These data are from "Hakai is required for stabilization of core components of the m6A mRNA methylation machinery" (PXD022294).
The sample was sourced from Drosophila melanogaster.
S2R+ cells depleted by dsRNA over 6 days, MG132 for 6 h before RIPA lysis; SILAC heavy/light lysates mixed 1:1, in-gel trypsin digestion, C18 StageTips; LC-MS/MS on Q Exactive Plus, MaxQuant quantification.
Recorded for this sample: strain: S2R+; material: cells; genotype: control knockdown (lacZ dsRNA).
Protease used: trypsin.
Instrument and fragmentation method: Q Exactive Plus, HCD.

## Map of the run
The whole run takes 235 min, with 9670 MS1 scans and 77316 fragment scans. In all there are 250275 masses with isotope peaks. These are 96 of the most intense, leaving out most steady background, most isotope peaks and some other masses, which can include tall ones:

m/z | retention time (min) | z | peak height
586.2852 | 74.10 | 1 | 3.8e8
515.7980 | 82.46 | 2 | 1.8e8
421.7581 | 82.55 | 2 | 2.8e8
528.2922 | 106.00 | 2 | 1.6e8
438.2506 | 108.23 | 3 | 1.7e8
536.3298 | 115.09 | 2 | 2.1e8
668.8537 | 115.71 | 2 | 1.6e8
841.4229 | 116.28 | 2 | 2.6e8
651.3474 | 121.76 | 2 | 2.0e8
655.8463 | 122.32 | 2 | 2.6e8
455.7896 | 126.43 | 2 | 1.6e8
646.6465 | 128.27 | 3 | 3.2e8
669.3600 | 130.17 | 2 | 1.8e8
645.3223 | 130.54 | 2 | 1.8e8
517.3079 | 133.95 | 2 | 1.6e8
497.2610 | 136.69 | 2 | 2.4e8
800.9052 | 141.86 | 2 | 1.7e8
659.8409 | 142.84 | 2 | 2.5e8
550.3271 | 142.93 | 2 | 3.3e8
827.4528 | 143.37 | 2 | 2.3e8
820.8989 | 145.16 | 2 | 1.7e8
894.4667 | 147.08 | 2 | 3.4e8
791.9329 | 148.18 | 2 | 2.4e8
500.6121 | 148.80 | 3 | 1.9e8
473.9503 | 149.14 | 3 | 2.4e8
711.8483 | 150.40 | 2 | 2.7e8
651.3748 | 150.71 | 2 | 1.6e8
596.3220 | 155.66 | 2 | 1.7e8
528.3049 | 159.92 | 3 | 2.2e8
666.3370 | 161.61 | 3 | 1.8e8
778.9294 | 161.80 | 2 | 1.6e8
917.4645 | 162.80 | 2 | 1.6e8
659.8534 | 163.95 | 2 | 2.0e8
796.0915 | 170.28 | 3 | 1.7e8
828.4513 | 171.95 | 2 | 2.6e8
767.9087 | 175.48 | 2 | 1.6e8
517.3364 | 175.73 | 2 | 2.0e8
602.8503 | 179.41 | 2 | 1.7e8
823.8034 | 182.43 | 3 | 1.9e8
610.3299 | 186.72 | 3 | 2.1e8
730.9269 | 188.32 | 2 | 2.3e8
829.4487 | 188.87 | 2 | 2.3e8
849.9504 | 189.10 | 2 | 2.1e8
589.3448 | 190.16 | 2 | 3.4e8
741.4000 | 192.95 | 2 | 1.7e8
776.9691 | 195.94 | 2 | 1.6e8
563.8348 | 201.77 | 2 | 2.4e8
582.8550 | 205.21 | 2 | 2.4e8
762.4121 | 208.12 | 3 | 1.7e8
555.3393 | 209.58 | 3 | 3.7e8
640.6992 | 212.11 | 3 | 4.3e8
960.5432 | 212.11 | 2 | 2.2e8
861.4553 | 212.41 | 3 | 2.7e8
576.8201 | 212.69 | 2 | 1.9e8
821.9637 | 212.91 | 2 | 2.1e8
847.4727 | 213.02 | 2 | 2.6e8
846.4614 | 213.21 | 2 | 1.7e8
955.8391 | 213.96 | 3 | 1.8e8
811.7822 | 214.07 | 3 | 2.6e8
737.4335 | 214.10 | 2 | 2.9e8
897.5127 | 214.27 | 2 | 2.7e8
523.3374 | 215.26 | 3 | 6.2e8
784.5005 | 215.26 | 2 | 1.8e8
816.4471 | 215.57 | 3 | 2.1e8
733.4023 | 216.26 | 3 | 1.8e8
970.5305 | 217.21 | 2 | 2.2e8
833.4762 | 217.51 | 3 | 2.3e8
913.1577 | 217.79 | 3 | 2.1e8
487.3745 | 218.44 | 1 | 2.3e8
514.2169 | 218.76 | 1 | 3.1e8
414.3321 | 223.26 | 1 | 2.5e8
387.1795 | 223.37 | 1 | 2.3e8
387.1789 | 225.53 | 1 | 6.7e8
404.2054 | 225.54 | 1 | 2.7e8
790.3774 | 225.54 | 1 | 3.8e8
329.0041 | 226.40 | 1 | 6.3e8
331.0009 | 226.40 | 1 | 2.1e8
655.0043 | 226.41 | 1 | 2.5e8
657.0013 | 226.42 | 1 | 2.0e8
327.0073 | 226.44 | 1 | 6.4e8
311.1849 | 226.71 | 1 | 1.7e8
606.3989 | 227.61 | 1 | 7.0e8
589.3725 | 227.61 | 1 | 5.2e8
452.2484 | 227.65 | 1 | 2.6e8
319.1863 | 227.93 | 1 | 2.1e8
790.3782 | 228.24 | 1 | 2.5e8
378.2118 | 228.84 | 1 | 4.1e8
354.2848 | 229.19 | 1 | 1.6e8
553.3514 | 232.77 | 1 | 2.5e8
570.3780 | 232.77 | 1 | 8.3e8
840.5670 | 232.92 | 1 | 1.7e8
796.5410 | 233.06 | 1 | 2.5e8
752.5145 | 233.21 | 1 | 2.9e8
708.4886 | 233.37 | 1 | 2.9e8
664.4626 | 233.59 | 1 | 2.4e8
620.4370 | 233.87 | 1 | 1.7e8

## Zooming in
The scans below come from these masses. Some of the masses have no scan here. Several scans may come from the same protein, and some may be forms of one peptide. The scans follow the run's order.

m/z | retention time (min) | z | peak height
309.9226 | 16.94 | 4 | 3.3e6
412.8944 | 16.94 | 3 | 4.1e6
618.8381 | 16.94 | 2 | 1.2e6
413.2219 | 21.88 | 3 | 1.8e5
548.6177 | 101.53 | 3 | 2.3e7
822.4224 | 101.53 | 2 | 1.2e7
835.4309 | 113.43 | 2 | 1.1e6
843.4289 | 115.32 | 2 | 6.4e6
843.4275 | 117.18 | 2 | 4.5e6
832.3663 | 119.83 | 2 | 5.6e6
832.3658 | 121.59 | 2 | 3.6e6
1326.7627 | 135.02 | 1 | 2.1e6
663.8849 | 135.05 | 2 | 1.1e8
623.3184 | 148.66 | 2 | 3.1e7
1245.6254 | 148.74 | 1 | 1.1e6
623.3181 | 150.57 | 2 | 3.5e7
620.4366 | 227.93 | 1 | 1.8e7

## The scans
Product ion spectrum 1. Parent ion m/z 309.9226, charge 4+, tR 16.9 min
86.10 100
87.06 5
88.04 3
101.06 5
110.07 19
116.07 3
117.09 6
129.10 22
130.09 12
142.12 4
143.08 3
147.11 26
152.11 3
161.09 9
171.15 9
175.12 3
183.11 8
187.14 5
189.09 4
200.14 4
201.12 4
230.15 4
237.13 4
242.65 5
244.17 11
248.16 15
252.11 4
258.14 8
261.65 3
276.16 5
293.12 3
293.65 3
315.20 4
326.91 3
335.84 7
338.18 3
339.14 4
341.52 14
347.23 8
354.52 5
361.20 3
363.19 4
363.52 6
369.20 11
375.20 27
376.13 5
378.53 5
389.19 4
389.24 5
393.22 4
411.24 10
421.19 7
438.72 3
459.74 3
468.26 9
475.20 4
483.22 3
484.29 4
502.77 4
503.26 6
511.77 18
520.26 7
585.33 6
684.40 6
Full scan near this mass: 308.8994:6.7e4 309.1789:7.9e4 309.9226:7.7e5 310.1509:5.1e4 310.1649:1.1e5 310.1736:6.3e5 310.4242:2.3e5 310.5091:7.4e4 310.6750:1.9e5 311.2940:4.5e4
Top hit: LTSNHVTHVTK (0.99)
Source protein: Adipocyte plasma membrane-associated protein Hemomucin (Hmu, Q9VB46)
Peak assignments: 86.10: immonium L/I | 87.06: immonium N | 110.07: immonium H | 116.07: y2-NH3 2+ | 129.10: y1-H2O | 130.09: y1-NH3 | 147.11: y1 | 161.09: int(TS-CO) | 183.11: int(VT-H2O) | 187.14: a2 | 189.09: int(TS) | 201.12: int(VT) | 230.15: y2-H2O | 237.13: int(HV) | 242.65: y4 2+ | 248.16: y2 | 252.11: int(NH) | 338.18: int(HVT) | 339.14: int(SNH) | 341.52: y9 3+ | 347.23: y3 | 375.20: y10 3+ | 411.24: y7 2+ | 459.74: y8-NH3 2+ | 468.26: y8 2+ | 484.29: y4 | 502.77: y9-H2O 2+ | 503.26: y9-NH3 2+ | 511.77: y9 2+ | 585.33: y5 | 684.40: y6

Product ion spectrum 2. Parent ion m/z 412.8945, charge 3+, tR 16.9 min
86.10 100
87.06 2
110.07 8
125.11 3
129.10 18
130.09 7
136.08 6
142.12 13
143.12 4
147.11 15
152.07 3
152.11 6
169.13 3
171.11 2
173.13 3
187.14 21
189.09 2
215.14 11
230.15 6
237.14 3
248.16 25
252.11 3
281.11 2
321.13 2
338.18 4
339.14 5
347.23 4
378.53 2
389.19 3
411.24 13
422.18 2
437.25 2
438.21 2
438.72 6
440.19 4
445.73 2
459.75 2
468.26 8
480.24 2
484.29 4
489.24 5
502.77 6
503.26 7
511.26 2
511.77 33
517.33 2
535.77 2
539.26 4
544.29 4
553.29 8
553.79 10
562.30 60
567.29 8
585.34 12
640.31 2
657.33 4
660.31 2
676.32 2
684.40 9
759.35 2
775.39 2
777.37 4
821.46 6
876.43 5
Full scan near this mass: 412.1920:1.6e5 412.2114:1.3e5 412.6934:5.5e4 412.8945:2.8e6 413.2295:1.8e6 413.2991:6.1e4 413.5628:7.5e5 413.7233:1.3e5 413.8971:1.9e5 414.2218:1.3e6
Same neutral mass as scan 1, at another charge and at about the same time. Shared peaks include scan 1's y2, y3, y4, y5, y6, y7 2+, y8 2+ and y9 2+.
Top hit: LTSNHVTHVTK (0.99)
Source protein: Adipocyte plasma membrane-associated protein Hemomucin (Hmu, Q9VB46)
Peak assignments: 86.10: immonium L/I | 87.06: immonium N | 110.07: immonium H | 129.10: y1-H2O | 130.09: y1-NH3 | 147.11: y1 | 187.14: a2 | 189.09: int(TS) | 215.14: b2 | 230.15: y2-H2O | 237.14: int(HV) | 248.16: y2 | 252.11: int(NH) | 321.13: int(SNH-H2O) | 338.18: int(HVT) | 339.14: int(SNH) | 347.23: y3 | 411.24: y7 2+ | 437.25: int(VTHV) | 438.21: int(SNHV) | 440.19: int(TSNH) | 445.73: b8 2+ | 459.75: y8-NH3 2+ | 468.26: y8 2+ | 484.29: y4 | 502.77: y9-H2O 2+ | 503.26: y9-NH3 2+ | 511.77: y9 2+ | 553.29: y10-H2O 2+ | 553.79: y10-NH3 2+ | 562.30: y10 2+ | 585.34: y5 | 684.40: y6 | 821.46: y7

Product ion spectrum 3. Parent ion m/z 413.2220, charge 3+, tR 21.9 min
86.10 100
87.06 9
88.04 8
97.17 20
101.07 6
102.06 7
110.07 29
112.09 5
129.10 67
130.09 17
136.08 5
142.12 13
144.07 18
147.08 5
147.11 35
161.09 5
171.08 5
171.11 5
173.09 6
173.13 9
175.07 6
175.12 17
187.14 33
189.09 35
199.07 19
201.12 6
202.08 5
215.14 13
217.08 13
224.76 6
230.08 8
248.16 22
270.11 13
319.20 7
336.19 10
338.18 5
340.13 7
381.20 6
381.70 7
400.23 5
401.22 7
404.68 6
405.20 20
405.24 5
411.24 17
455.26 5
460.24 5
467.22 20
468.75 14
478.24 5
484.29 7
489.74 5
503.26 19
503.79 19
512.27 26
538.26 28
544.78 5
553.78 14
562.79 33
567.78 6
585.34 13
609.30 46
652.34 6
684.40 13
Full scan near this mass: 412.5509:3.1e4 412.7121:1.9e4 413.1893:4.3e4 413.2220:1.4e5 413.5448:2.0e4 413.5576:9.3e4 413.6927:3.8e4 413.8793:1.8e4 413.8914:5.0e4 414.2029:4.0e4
Against scan 2, this peptide measures about 0.98 Da heavier. The peaks in common include that scan's b2, y1, y2, y4, y5, y6 and y7 2+. Shifted by that mass, divided by the ion's charge: scan 2's y8 2+ to 468.75, y9 2+ to 512.27, y10 2+ to 562.79.
Top hit: LTSN[+0.9840]HVTHVTK (0.99)
Source protein: Adipocyte plasma membrane-associated protein Hemomucin (Hmu, Q9VB46)
Peak assignments: 86.10: immonium L/I | 110.07: immonium H | 129.10: y1-H2O | 130.09: y1-NH3 | 147.11: y1 | 161.09: int(TS-CO) | 171.08: int(TS-H2O) | 173.13: int(VT-CO) | 187.14: a2 | 189.09: int(TS) | 201.12: int(VT) | 215.14: b2 | 248.16: y2 | 338.18: int(HVT) | 340.13: int(SN[+0.9840]H) | 411.24: y7 2+ | 468.75: y8 2+ | 484.29: y4 | 503.26: y9-H2O 2+ | 512.27: y9 2+ | 553.78: y10-H2O 2+ | 562.79: y10 2+ | 585.34: y5 | 684.40: y6

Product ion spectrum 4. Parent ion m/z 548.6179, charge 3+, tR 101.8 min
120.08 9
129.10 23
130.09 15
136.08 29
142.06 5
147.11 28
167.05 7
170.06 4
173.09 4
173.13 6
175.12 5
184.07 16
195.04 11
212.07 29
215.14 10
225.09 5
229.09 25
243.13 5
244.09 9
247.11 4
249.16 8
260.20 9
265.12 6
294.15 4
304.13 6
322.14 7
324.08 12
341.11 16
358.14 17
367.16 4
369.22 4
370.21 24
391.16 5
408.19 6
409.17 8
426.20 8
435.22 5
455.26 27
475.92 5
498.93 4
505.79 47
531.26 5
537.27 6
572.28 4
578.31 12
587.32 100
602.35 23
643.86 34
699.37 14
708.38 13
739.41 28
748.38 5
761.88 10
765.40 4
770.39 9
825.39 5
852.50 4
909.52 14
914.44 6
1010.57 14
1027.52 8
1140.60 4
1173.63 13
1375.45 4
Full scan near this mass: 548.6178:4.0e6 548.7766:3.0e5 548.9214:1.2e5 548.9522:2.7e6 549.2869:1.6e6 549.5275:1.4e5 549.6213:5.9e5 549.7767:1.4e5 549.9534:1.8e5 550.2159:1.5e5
Top hit: NNEIYTGIHGGEVIK (0.99)
Source protein: Adipocyte plasma membrane-associated protein Hemomucin (Hmu, Q9VB46)
Peak assignments: 129.10: y1-H2O | 130.09: y1-NH3 | 136.08: immonium Y | 147.11: y1 | 212.07: b2-NH3 | 215.14: int(EI-CO) | 229.09: b2 | 243.13: int(EI) | 244.09: int(NE) | 247.11: int(YT-H2O) | 260.20: y2 | 265.12: int(YT) | 304.13: int(YTG-H2O) | 322.14: int(YTG) | 341.11: b3-NH3 | 358.14: b3 | 370.21: y7 2+ | 435.22: int(IYTG) | 455.26: y9 2+ | 505.79: y10 2+ | 578.31: y11-H2O 2+ | 587.32: y11 2+ | 602.35: y6 | 643.86: y12 2+ | 699.37: y13-H2O 2+ | 708.38: y13 2+ | 739.41: y7 | 765.40: y14 2+ | 852.50: y8 | 909.52: y9 | 1010.57: y10 | 1173.63: y11

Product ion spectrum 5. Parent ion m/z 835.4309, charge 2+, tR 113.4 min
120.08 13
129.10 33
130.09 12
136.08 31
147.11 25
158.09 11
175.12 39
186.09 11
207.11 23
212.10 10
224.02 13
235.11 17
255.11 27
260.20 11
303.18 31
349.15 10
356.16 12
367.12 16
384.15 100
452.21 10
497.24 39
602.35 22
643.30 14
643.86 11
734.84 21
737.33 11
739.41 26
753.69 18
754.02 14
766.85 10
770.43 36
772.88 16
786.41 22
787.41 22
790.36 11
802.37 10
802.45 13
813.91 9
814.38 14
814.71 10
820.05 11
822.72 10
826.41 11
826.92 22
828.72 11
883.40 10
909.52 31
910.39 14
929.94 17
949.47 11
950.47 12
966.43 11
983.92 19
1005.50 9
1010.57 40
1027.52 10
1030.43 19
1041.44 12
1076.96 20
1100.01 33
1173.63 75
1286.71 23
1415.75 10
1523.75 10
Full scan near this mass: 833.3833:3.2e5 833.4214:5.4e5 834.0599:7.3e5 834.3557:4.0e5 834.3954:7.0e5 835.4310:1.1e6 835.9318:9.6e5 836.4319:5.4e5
Against scan 4, the neutral mass is about 26.02 Da heavier. The peaks in common include that scan's y1, y2, y6, y7, y9, y10, y11 and y12 2+. Shifted by that mass: that scan's b2 to 255.11, b3 to 384.15.
Top hit: [+26.0157]-NNEIYTGIHGGEVIK (0.90)
Source protein: Adipocyte plasma membrane-associated protein Hemomucin (Hmu, Q9VB46)
Peak assignments: 129.10: y1-H2O | 130.09: y1-NH3 | 136.08: immonium Y | 147.11: y1 | 255.11: b2 | 260.20: y2 | 356.16: a3 | 367.12: b3-NH3 | 384.15: b3 | 497.24: b4 | 602.35: y6 | 643.86: y12 2+ | 739.41: y7 | 826.92: precursor-NH3 2+ | 909.52: y9 | 1010.57: y10 | 1173.63: y11 | 1286.71: y12 | 1415.75: y13 | 1523.75: b14

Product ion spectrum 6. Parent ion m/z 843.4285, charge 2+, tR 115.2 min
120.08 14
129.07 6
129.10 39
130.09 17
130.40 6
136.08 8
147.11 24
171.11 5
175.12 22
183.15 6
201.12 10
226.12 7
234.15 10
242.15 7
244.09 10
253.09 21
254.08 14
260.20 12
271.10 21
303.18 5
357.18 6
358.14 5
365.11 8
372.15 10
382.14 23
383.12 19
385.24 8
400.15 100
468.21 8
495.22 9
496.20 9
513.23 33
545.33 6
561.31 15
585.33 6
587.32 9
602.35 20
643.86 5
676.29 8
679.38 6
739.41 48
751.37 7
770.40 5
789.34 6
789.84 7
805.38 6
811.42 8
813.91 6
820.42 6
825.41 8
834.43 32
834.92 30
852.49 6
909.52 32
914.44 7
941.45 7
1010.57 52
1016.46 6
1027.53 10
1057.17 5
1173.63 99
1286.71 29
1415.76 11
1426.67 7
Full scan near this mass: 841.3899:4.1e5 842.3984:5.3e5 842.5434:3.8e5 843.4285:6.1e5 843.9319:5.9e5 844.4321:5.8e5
Top hit: [+42.0106]-NNEIYTGIHGGEVIK (0.40)
Source protein: Adipocyte plasma membrane-associated protein Hemomucin (Hmu, Q9VB46), if the peptide is right
Peak assignments: 129.07: a1 | 129.10: y1-H2O | 130.09: y1-NH3 | 136.08: immonium Y | 147.11: y1 | 171.11: int(GI) | 244.09: int(NE) | 253.09: b2-H2O | 254.08: b2-NH3 | 260.20: y2 | 271.10: b2 | 357.18: int(NEI) | 372.15: a3 | 382.14: b3-H2O | 383.12: b3-NH3 | 400.15: b3 | 495.22: b4-H2O | 496.20: b4-NH3 | 513.23: b4 | 545.33: y5 | 585.33: y6-NH3 | 587.32: y11 2+ | 602.35: y6 | 643.86: y12 2+ | 676.29: b5 | 739.41: y7 | 834.43: precursor-H2O 2+ | 834.92: precursor-NH3 2+ | 852.49: y8 | 909.52: y9 | 1010.57: y10 | 1173.63: y11 | 1286.71: y12 | 1415.76: y13 | 1426.67: b13

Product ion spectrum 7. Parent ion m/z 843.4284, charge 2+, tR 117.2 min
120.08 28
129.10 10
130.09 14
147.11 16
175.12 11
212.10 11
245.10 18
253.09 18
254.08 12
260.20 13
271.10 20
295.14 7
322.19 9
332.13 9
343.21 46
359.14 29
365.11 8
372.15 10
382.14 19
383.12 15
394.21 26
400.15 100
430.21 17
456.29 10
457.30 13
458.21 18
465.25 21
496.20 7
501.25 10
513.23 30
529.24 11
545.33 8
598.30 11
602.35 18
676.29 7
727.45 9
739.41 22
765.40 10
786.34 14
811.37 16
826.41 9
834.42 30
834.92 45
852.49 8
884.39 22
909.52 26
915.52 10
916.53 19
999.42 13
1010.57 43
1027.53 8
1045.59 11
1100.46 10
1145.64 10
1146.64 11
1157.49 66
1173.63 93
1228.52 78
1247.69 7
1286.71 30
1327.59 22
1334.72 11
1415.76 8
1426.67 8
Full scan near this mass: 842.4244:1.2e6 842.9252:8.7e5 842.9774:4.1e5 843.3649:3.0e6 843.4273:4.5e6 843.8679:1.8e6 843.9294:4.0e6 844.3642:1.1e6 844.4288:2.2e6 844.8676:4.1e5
Relative to scan 4, the neutral mass is about 42.01 Da heavier. The peaks in common include scan 4's y2, y6, y7, y8, y9, y10, y11 and y14 2+. Shifted by that mass: scan 4's b2 to 271.10, b3 to 400.15.
Top hit: [+42.0106]-NNEIYTGIHGGEVIK (0.60)
Source protein: Adipocyte plasma membrane-associated protein Hemomucin (Hmu, Q9VB46), if the peptide is right
Peak assignments: 129.10: y1-H2O | 130.09: y1-NH3 | 147.11: y1 | 253.09: b2-H2O | 254.08: b2-NH3 | 260.20: y2 | 271.10: b2 | 372.15: a3 | 382.14: b3-H2O | 383.12: b3-NH3 | 400.15: b3 | 496.20: b4-NH3 | 513.23: b4 | 545.33: y5 | 602.35: y6 | 676.29: b5 | 739.41: y7 | 765.40: y14 2+ | 834.42: precursor-H2O 2+ | 834.92: precursor-NH3 2+ | 852.49: y8 | 909.52: y9 | 1010.57: y10 | 1173.63: y11 | 1286.71: y12 | 1327.59: b12 | 1415.76: y13 | 1426.67: b13

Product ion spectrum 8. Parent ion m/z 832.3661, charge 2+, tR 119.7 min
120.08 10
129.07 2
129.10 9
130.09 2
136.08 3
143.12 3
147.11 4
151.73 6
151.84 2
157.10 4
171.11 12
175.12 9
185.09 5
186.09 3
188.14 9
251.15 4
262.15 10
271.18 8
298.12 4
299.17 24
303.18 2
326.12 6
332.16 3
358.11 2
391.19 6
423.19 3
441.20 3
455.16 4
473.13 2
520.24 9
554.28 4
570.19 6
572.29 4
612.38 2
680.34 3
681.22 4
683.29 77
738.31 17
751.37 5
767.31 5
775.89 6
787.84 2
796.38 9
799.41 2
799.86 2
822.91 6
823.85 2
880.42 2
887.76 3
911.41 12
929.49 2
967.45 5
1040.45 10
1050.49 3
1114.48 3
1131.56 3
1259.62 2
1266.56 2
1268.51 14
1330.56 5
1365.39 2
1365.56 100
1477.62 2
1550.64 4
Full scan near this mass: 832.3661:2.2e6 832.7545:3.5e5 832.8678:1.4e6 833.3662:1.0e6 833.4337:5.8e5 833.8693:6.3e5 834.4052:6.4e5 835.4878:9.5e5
Top hit: IGQPC[+125.0477]EDIYEESR (0.99)
Source protein: Adipocyte plasma membrane-associated protein Hemomucin (Hmu, Q9VB46)
Peak assignments: 136.08: immonium Y | 143.12: a2 | 171.11: b2 | 175.12: y1 | 186.09: int(GQ) | 262.15: y2 | 271.18: a3 | 298.12: int(PC[+125.0477]-CO) | 299.17: b3 | 326.12: int(PC[+125.0477]) | 358.11: int(C[+125.0477]E) | 391.19: y3 | 455.16: int(PC[+125.0477]E) | 473.13: int(C[+125.0477]ED) | 520.24: y4 | 570.19: int(PC[+125.0477]ED) | 738.31: y11-H2O 2+ | 767.31: y12-NH3 2+ | 796.38: y6 | 823.85: precursor-NH3 2+ | 911.41: y7 | 1040.45: y8 | 1268.51: y9 | 1365.56: y10 | 1550.64: y12

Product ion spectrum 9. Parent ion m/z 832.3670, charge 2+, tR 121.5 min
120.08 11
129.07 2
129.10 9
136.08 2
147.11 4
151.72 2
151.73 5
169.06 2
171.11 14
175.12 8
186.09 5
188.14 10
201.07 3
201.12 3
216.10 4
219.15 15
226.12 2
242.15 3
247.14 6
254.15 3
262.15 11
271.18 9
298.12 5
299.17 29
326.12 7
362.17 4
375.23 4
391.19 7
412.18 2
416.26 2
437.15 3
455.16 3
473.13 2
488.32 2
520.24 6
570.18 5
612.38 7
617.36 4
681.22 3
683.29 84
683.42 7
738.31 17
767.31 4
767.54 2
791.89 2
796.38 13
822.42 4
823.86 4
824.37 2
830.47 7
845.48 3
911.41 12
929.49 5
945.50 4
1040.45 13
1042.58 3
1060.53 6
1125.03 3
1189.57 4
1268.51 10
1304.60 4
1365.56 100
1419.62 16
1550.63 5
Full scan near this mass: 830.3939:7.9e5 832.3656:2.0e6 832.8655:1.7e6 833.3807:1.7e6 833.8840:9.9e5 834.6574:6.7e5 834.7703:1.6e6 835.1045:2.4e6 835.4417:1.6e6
Same precursor as scan 8, but 2 min later. The peaks in common include that scan's y2, y3, y4, y6, y7, y8, y9 and y10.
Top hit: IGQPC[+125.0477]EDIYEESR (0.99)
Source protein: Adipocyte plasma membrane-associated protein Hemomucin (Hmu, Q9VB46)
Peak assignments: 136.08: immonium Y | 171.11: b2 | 175.12: y1 | 186.09: int(GQ) | 226.12: int(QP) | 262.15: y2 | 271.18: a3 | 298.12: int(PC[+125.0477]-CO) | 299.17: b3 | 326.12: int(PC[+125.0477]) | 391.19: y3 | 437.15: int(PC[+125.0477]E-H2O) | 455.16: int(PC[+125.0477]E) | 473.13: int(C[+125.0477]ED) | 520.24: y4 | 570.18: int(PC[+125.0477]ED) | 738.31: y11-H2O 2+ | 767.31: y12-NH3 2+ | 796.38: y6 | 823.86: precursor-NH3 2+ | 911.41: y7 | 1040.45: y8 | 1268.51: y9 | 1365.56: y10

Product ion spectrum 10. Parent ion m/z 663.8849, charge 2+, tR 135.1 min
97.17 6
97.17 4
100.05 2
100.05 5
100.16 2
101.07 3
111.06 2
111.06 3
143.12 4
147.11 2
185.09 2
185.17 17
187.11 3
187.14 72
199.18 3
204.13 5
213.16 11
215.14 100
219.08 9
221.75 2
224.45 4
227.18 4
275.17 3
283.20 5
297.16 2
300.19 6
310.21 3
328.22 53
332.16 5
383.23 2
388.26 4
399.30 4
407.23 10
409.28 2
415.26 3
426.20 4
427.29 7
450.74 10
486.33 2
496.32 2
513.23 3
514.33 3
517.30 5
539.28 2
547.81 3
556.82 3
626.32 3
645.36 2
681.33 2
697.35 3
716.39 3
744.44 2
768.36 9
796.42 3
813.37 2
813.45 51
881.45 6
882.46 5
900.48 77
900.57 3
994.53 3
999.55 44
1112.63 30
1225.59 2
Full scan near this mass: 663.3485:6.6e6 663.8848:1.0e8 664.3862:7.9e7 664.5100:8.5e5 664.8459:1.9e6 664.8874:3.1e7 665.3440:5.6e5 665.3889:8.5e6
Top hit: TLLVSPAQELAGK (0.99)
Source protein: Adipocyte plasma membrane-associated protein Hemomucin (Hmu, Q9VB46)
Peak assignments: 101.07: immonium Q | 147.11: y1 | 185.09: int(SP) | 185.17: int(LV-CO) | 187.11: y2-NH3 | 187.14: a2 | 199.18: int(LL-CO) | 204.13: y2 | 213.16: int(LV) | 215.14: b2 | 227.18: int(LL) | 275.17: y3 | 297.16: int(PAQ) | 300.19: int(LVS) | 310.21: b3-H2O | 328.22: b3 | 388.26: y4 | 399.30: a4 | 407.23: y8 2+ | 409.28: b4-H2O | 426.20: int(PAQE) | 427.29: b4 | 450.74: y9 2+ | 486.33: a5 | 496.32: b5-H2O | 514.33: b5 | 517.30: y5 | 539.28: int(PAQEL) | 547.81: y11-H2O 2+ | 556.82: y11 2+ | 645.36: y6 | 716.39: y7 | 796.42: y8-NH3 | 813.45: y8 | 882.46: y9-H2O | 900.48: y9 | 999.55: y10 | 1112.63: y11

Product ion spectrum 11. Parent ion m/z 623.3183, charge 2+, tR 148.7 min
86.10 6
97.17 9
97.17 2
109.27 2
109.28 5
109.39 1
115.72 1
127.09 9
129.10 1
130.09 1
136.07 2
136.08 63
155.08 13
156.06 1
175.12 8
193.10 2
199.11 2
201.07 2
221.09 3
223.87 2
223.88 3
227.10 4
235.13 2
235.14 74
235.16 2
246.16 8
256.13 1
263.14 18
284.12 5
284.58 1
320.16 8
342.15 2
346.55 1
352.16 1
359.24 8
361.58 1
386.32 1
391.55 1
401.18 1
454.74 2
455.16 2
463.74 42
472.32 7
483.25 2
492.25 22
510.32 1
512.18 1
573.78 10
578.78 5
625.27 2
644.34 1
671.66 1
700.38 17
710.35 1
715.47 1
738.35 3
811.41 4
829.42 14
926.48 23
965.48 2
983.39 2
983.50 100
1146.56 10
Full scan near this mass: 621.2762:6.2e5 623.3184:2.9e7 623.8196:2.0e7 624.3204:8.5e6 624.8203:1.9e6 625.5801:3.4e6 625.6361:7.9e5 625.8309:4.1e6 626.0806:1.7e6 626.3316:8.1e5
Top hit: VYGPEC[+125.0477]LIAR (0.99)
Source protein: Adipocyte plasma membrane-associated protein Hemomucin (Hmu, Q9VB46)
Peak assignments: 86.10: immonium L/I | 127.09: int(GP-CO) | 136.08: immonium Y | 155.08: int(GP) | 175.12: y1 | 193.10: int(YG-CO) | 199.11: int(PE-CO) | 221.09: int(YG) | 227.10: int(PE) | 235.14: a2 | 246.16: y2 | 263.14: b2 | 284.12: int(GPE) | 320.16: b3 | 342.15: int(C[+125.0477]L) | 359.24: y3 | 454.74: y7-H2O 2+ | 455.16: int(PEC[+125.0477]) | 463.74: y7 2+ | 472.32: y4 | 483.25: y8-H2O 2+ | 492.25: y8 2+ | 512.18: int(GPEC[+125.0477]) | 573.78: y9 2+ | 700.38: y5 | 811.41: y6-H2O | 829.42: y6 | 926.48: y7 | 965.48: y8-H2O | 983.50: y8 | 1146.56: y9

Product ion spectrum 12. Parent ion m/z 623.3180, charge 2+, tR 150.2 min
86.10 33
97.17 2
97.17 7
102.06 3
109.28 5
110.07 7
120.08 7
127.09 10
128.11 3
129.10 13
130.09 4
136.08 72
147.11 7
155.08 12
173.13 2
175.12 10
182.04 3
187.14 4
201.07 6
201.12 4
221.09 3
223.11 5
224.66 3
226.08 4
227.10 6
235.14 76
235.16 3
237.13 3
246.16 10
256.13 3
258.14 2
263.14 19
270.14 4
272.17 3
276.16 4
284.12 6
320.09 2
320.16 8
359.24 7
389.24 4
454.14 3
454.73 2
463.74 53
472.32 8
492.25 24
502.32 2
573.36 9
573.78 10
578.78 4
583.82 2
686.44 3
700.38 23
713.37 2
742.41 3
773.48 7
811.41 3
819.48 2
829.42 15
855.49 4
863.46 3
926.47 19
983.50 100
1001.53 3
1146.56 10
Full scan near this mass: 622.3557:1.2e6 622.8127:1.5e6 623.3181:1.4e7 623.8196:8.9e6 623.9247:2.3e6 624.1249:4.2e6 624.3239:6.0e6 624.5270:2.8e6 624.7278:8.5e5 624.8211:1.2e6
The same precursor as scan 11, but 2 min later. The peaks in common include scan 11's y5, y6, y7, y7 2+, y8, y8 2+, y9 and y9 2+.
Top hit: VYGPEC[+125.0477]LIAR (0.99)
Source protein: Adipocyte plasma membrane-associated protein Hemomucin (Hmu, Q9VB46)
Peak assignments: 86.10: immonium L/I | 102.06: immonium E | 127.09: int(GP-CO) | 136.08: immonium Y | 155.08: int(GP) | 175.12: y1 | 221.09: int(YG) | 227.10: int(PE) | 235.14: a2 | 246.16: y2 | 263.14: b2 | 284.12: int(GPE) | 320.16: b3 | 359.24: y3 | 454.73: y7-H2O 2+ | 463.74: y7 2+ | 472.32: y4 | 492.25: y8 2+ | 573.78: y9 2+ | 700.38: y5 | 811.41: y6-H2O | 829.42: y6 | 926.47: y7 | 983.50: y8 | 1146.56: y9

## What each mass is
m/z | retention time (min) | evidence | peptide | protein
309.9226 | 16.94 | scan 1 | LTSNHVTHVTK | Hmu
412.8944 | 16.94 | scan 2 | LTSNHVTHVTK | Hmu
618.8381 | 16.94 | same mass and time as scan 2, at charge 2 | LTSNHVTHVTK | Hmu
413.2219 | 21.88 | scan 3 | LTSN[+0.9840]HVTHVTK | Hmu
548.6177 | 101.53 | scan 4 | NNEIYTGIHGGEVIK | Hmu
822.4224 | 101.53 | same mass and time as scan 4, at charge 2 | NNEIYTGIHGGEVIK | Hmu
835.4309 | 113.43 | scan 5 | [+26.0157]-NNEIYTGIHGGEVIK | Hmu
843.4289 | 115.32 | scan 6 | [+42.0106]-NNEIYTGIHGGEVIK (only a guess) | Hmu, if the peptide is right
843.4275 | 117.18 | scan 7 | [+42.0106]-NNEIYTGIHGGEVIK (uncertain) | Hmu, if the peptide is right
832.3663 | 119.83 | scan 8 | IGQPC[+125.0477]EDIYEESR | Hmu
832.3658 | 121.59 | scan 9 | IGQPC[+125.0477]EDIYEESR | Hmu
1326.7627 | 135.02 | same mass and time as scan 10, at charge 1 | TLLVSPAQELAGK | Hmu
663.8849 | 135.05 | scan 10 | TLLVSPAQELAGK | Hmu
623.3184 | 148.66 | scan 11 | VYGPEC[+125.0477]LIAR | Hmu
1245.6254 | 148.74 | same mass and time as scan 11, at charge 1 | VYGPEC[+125.0477]LIAR | Hmu
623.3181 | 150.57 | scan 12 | VYGPEC[+125.0477]LIAR | Hmu
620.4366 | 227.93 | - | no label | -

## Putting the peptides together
- Scans 1, 2, 3, 4, 5, 8, 9, 10, 11 and 12: 5 peptides of Adipocyte plasma membrane-associated protein Hemomucin (Hmu, Q9VB46). These scans cover residues 67-115 and 151-163 of its 579 residues. Scans 6 and 7 may belong here too.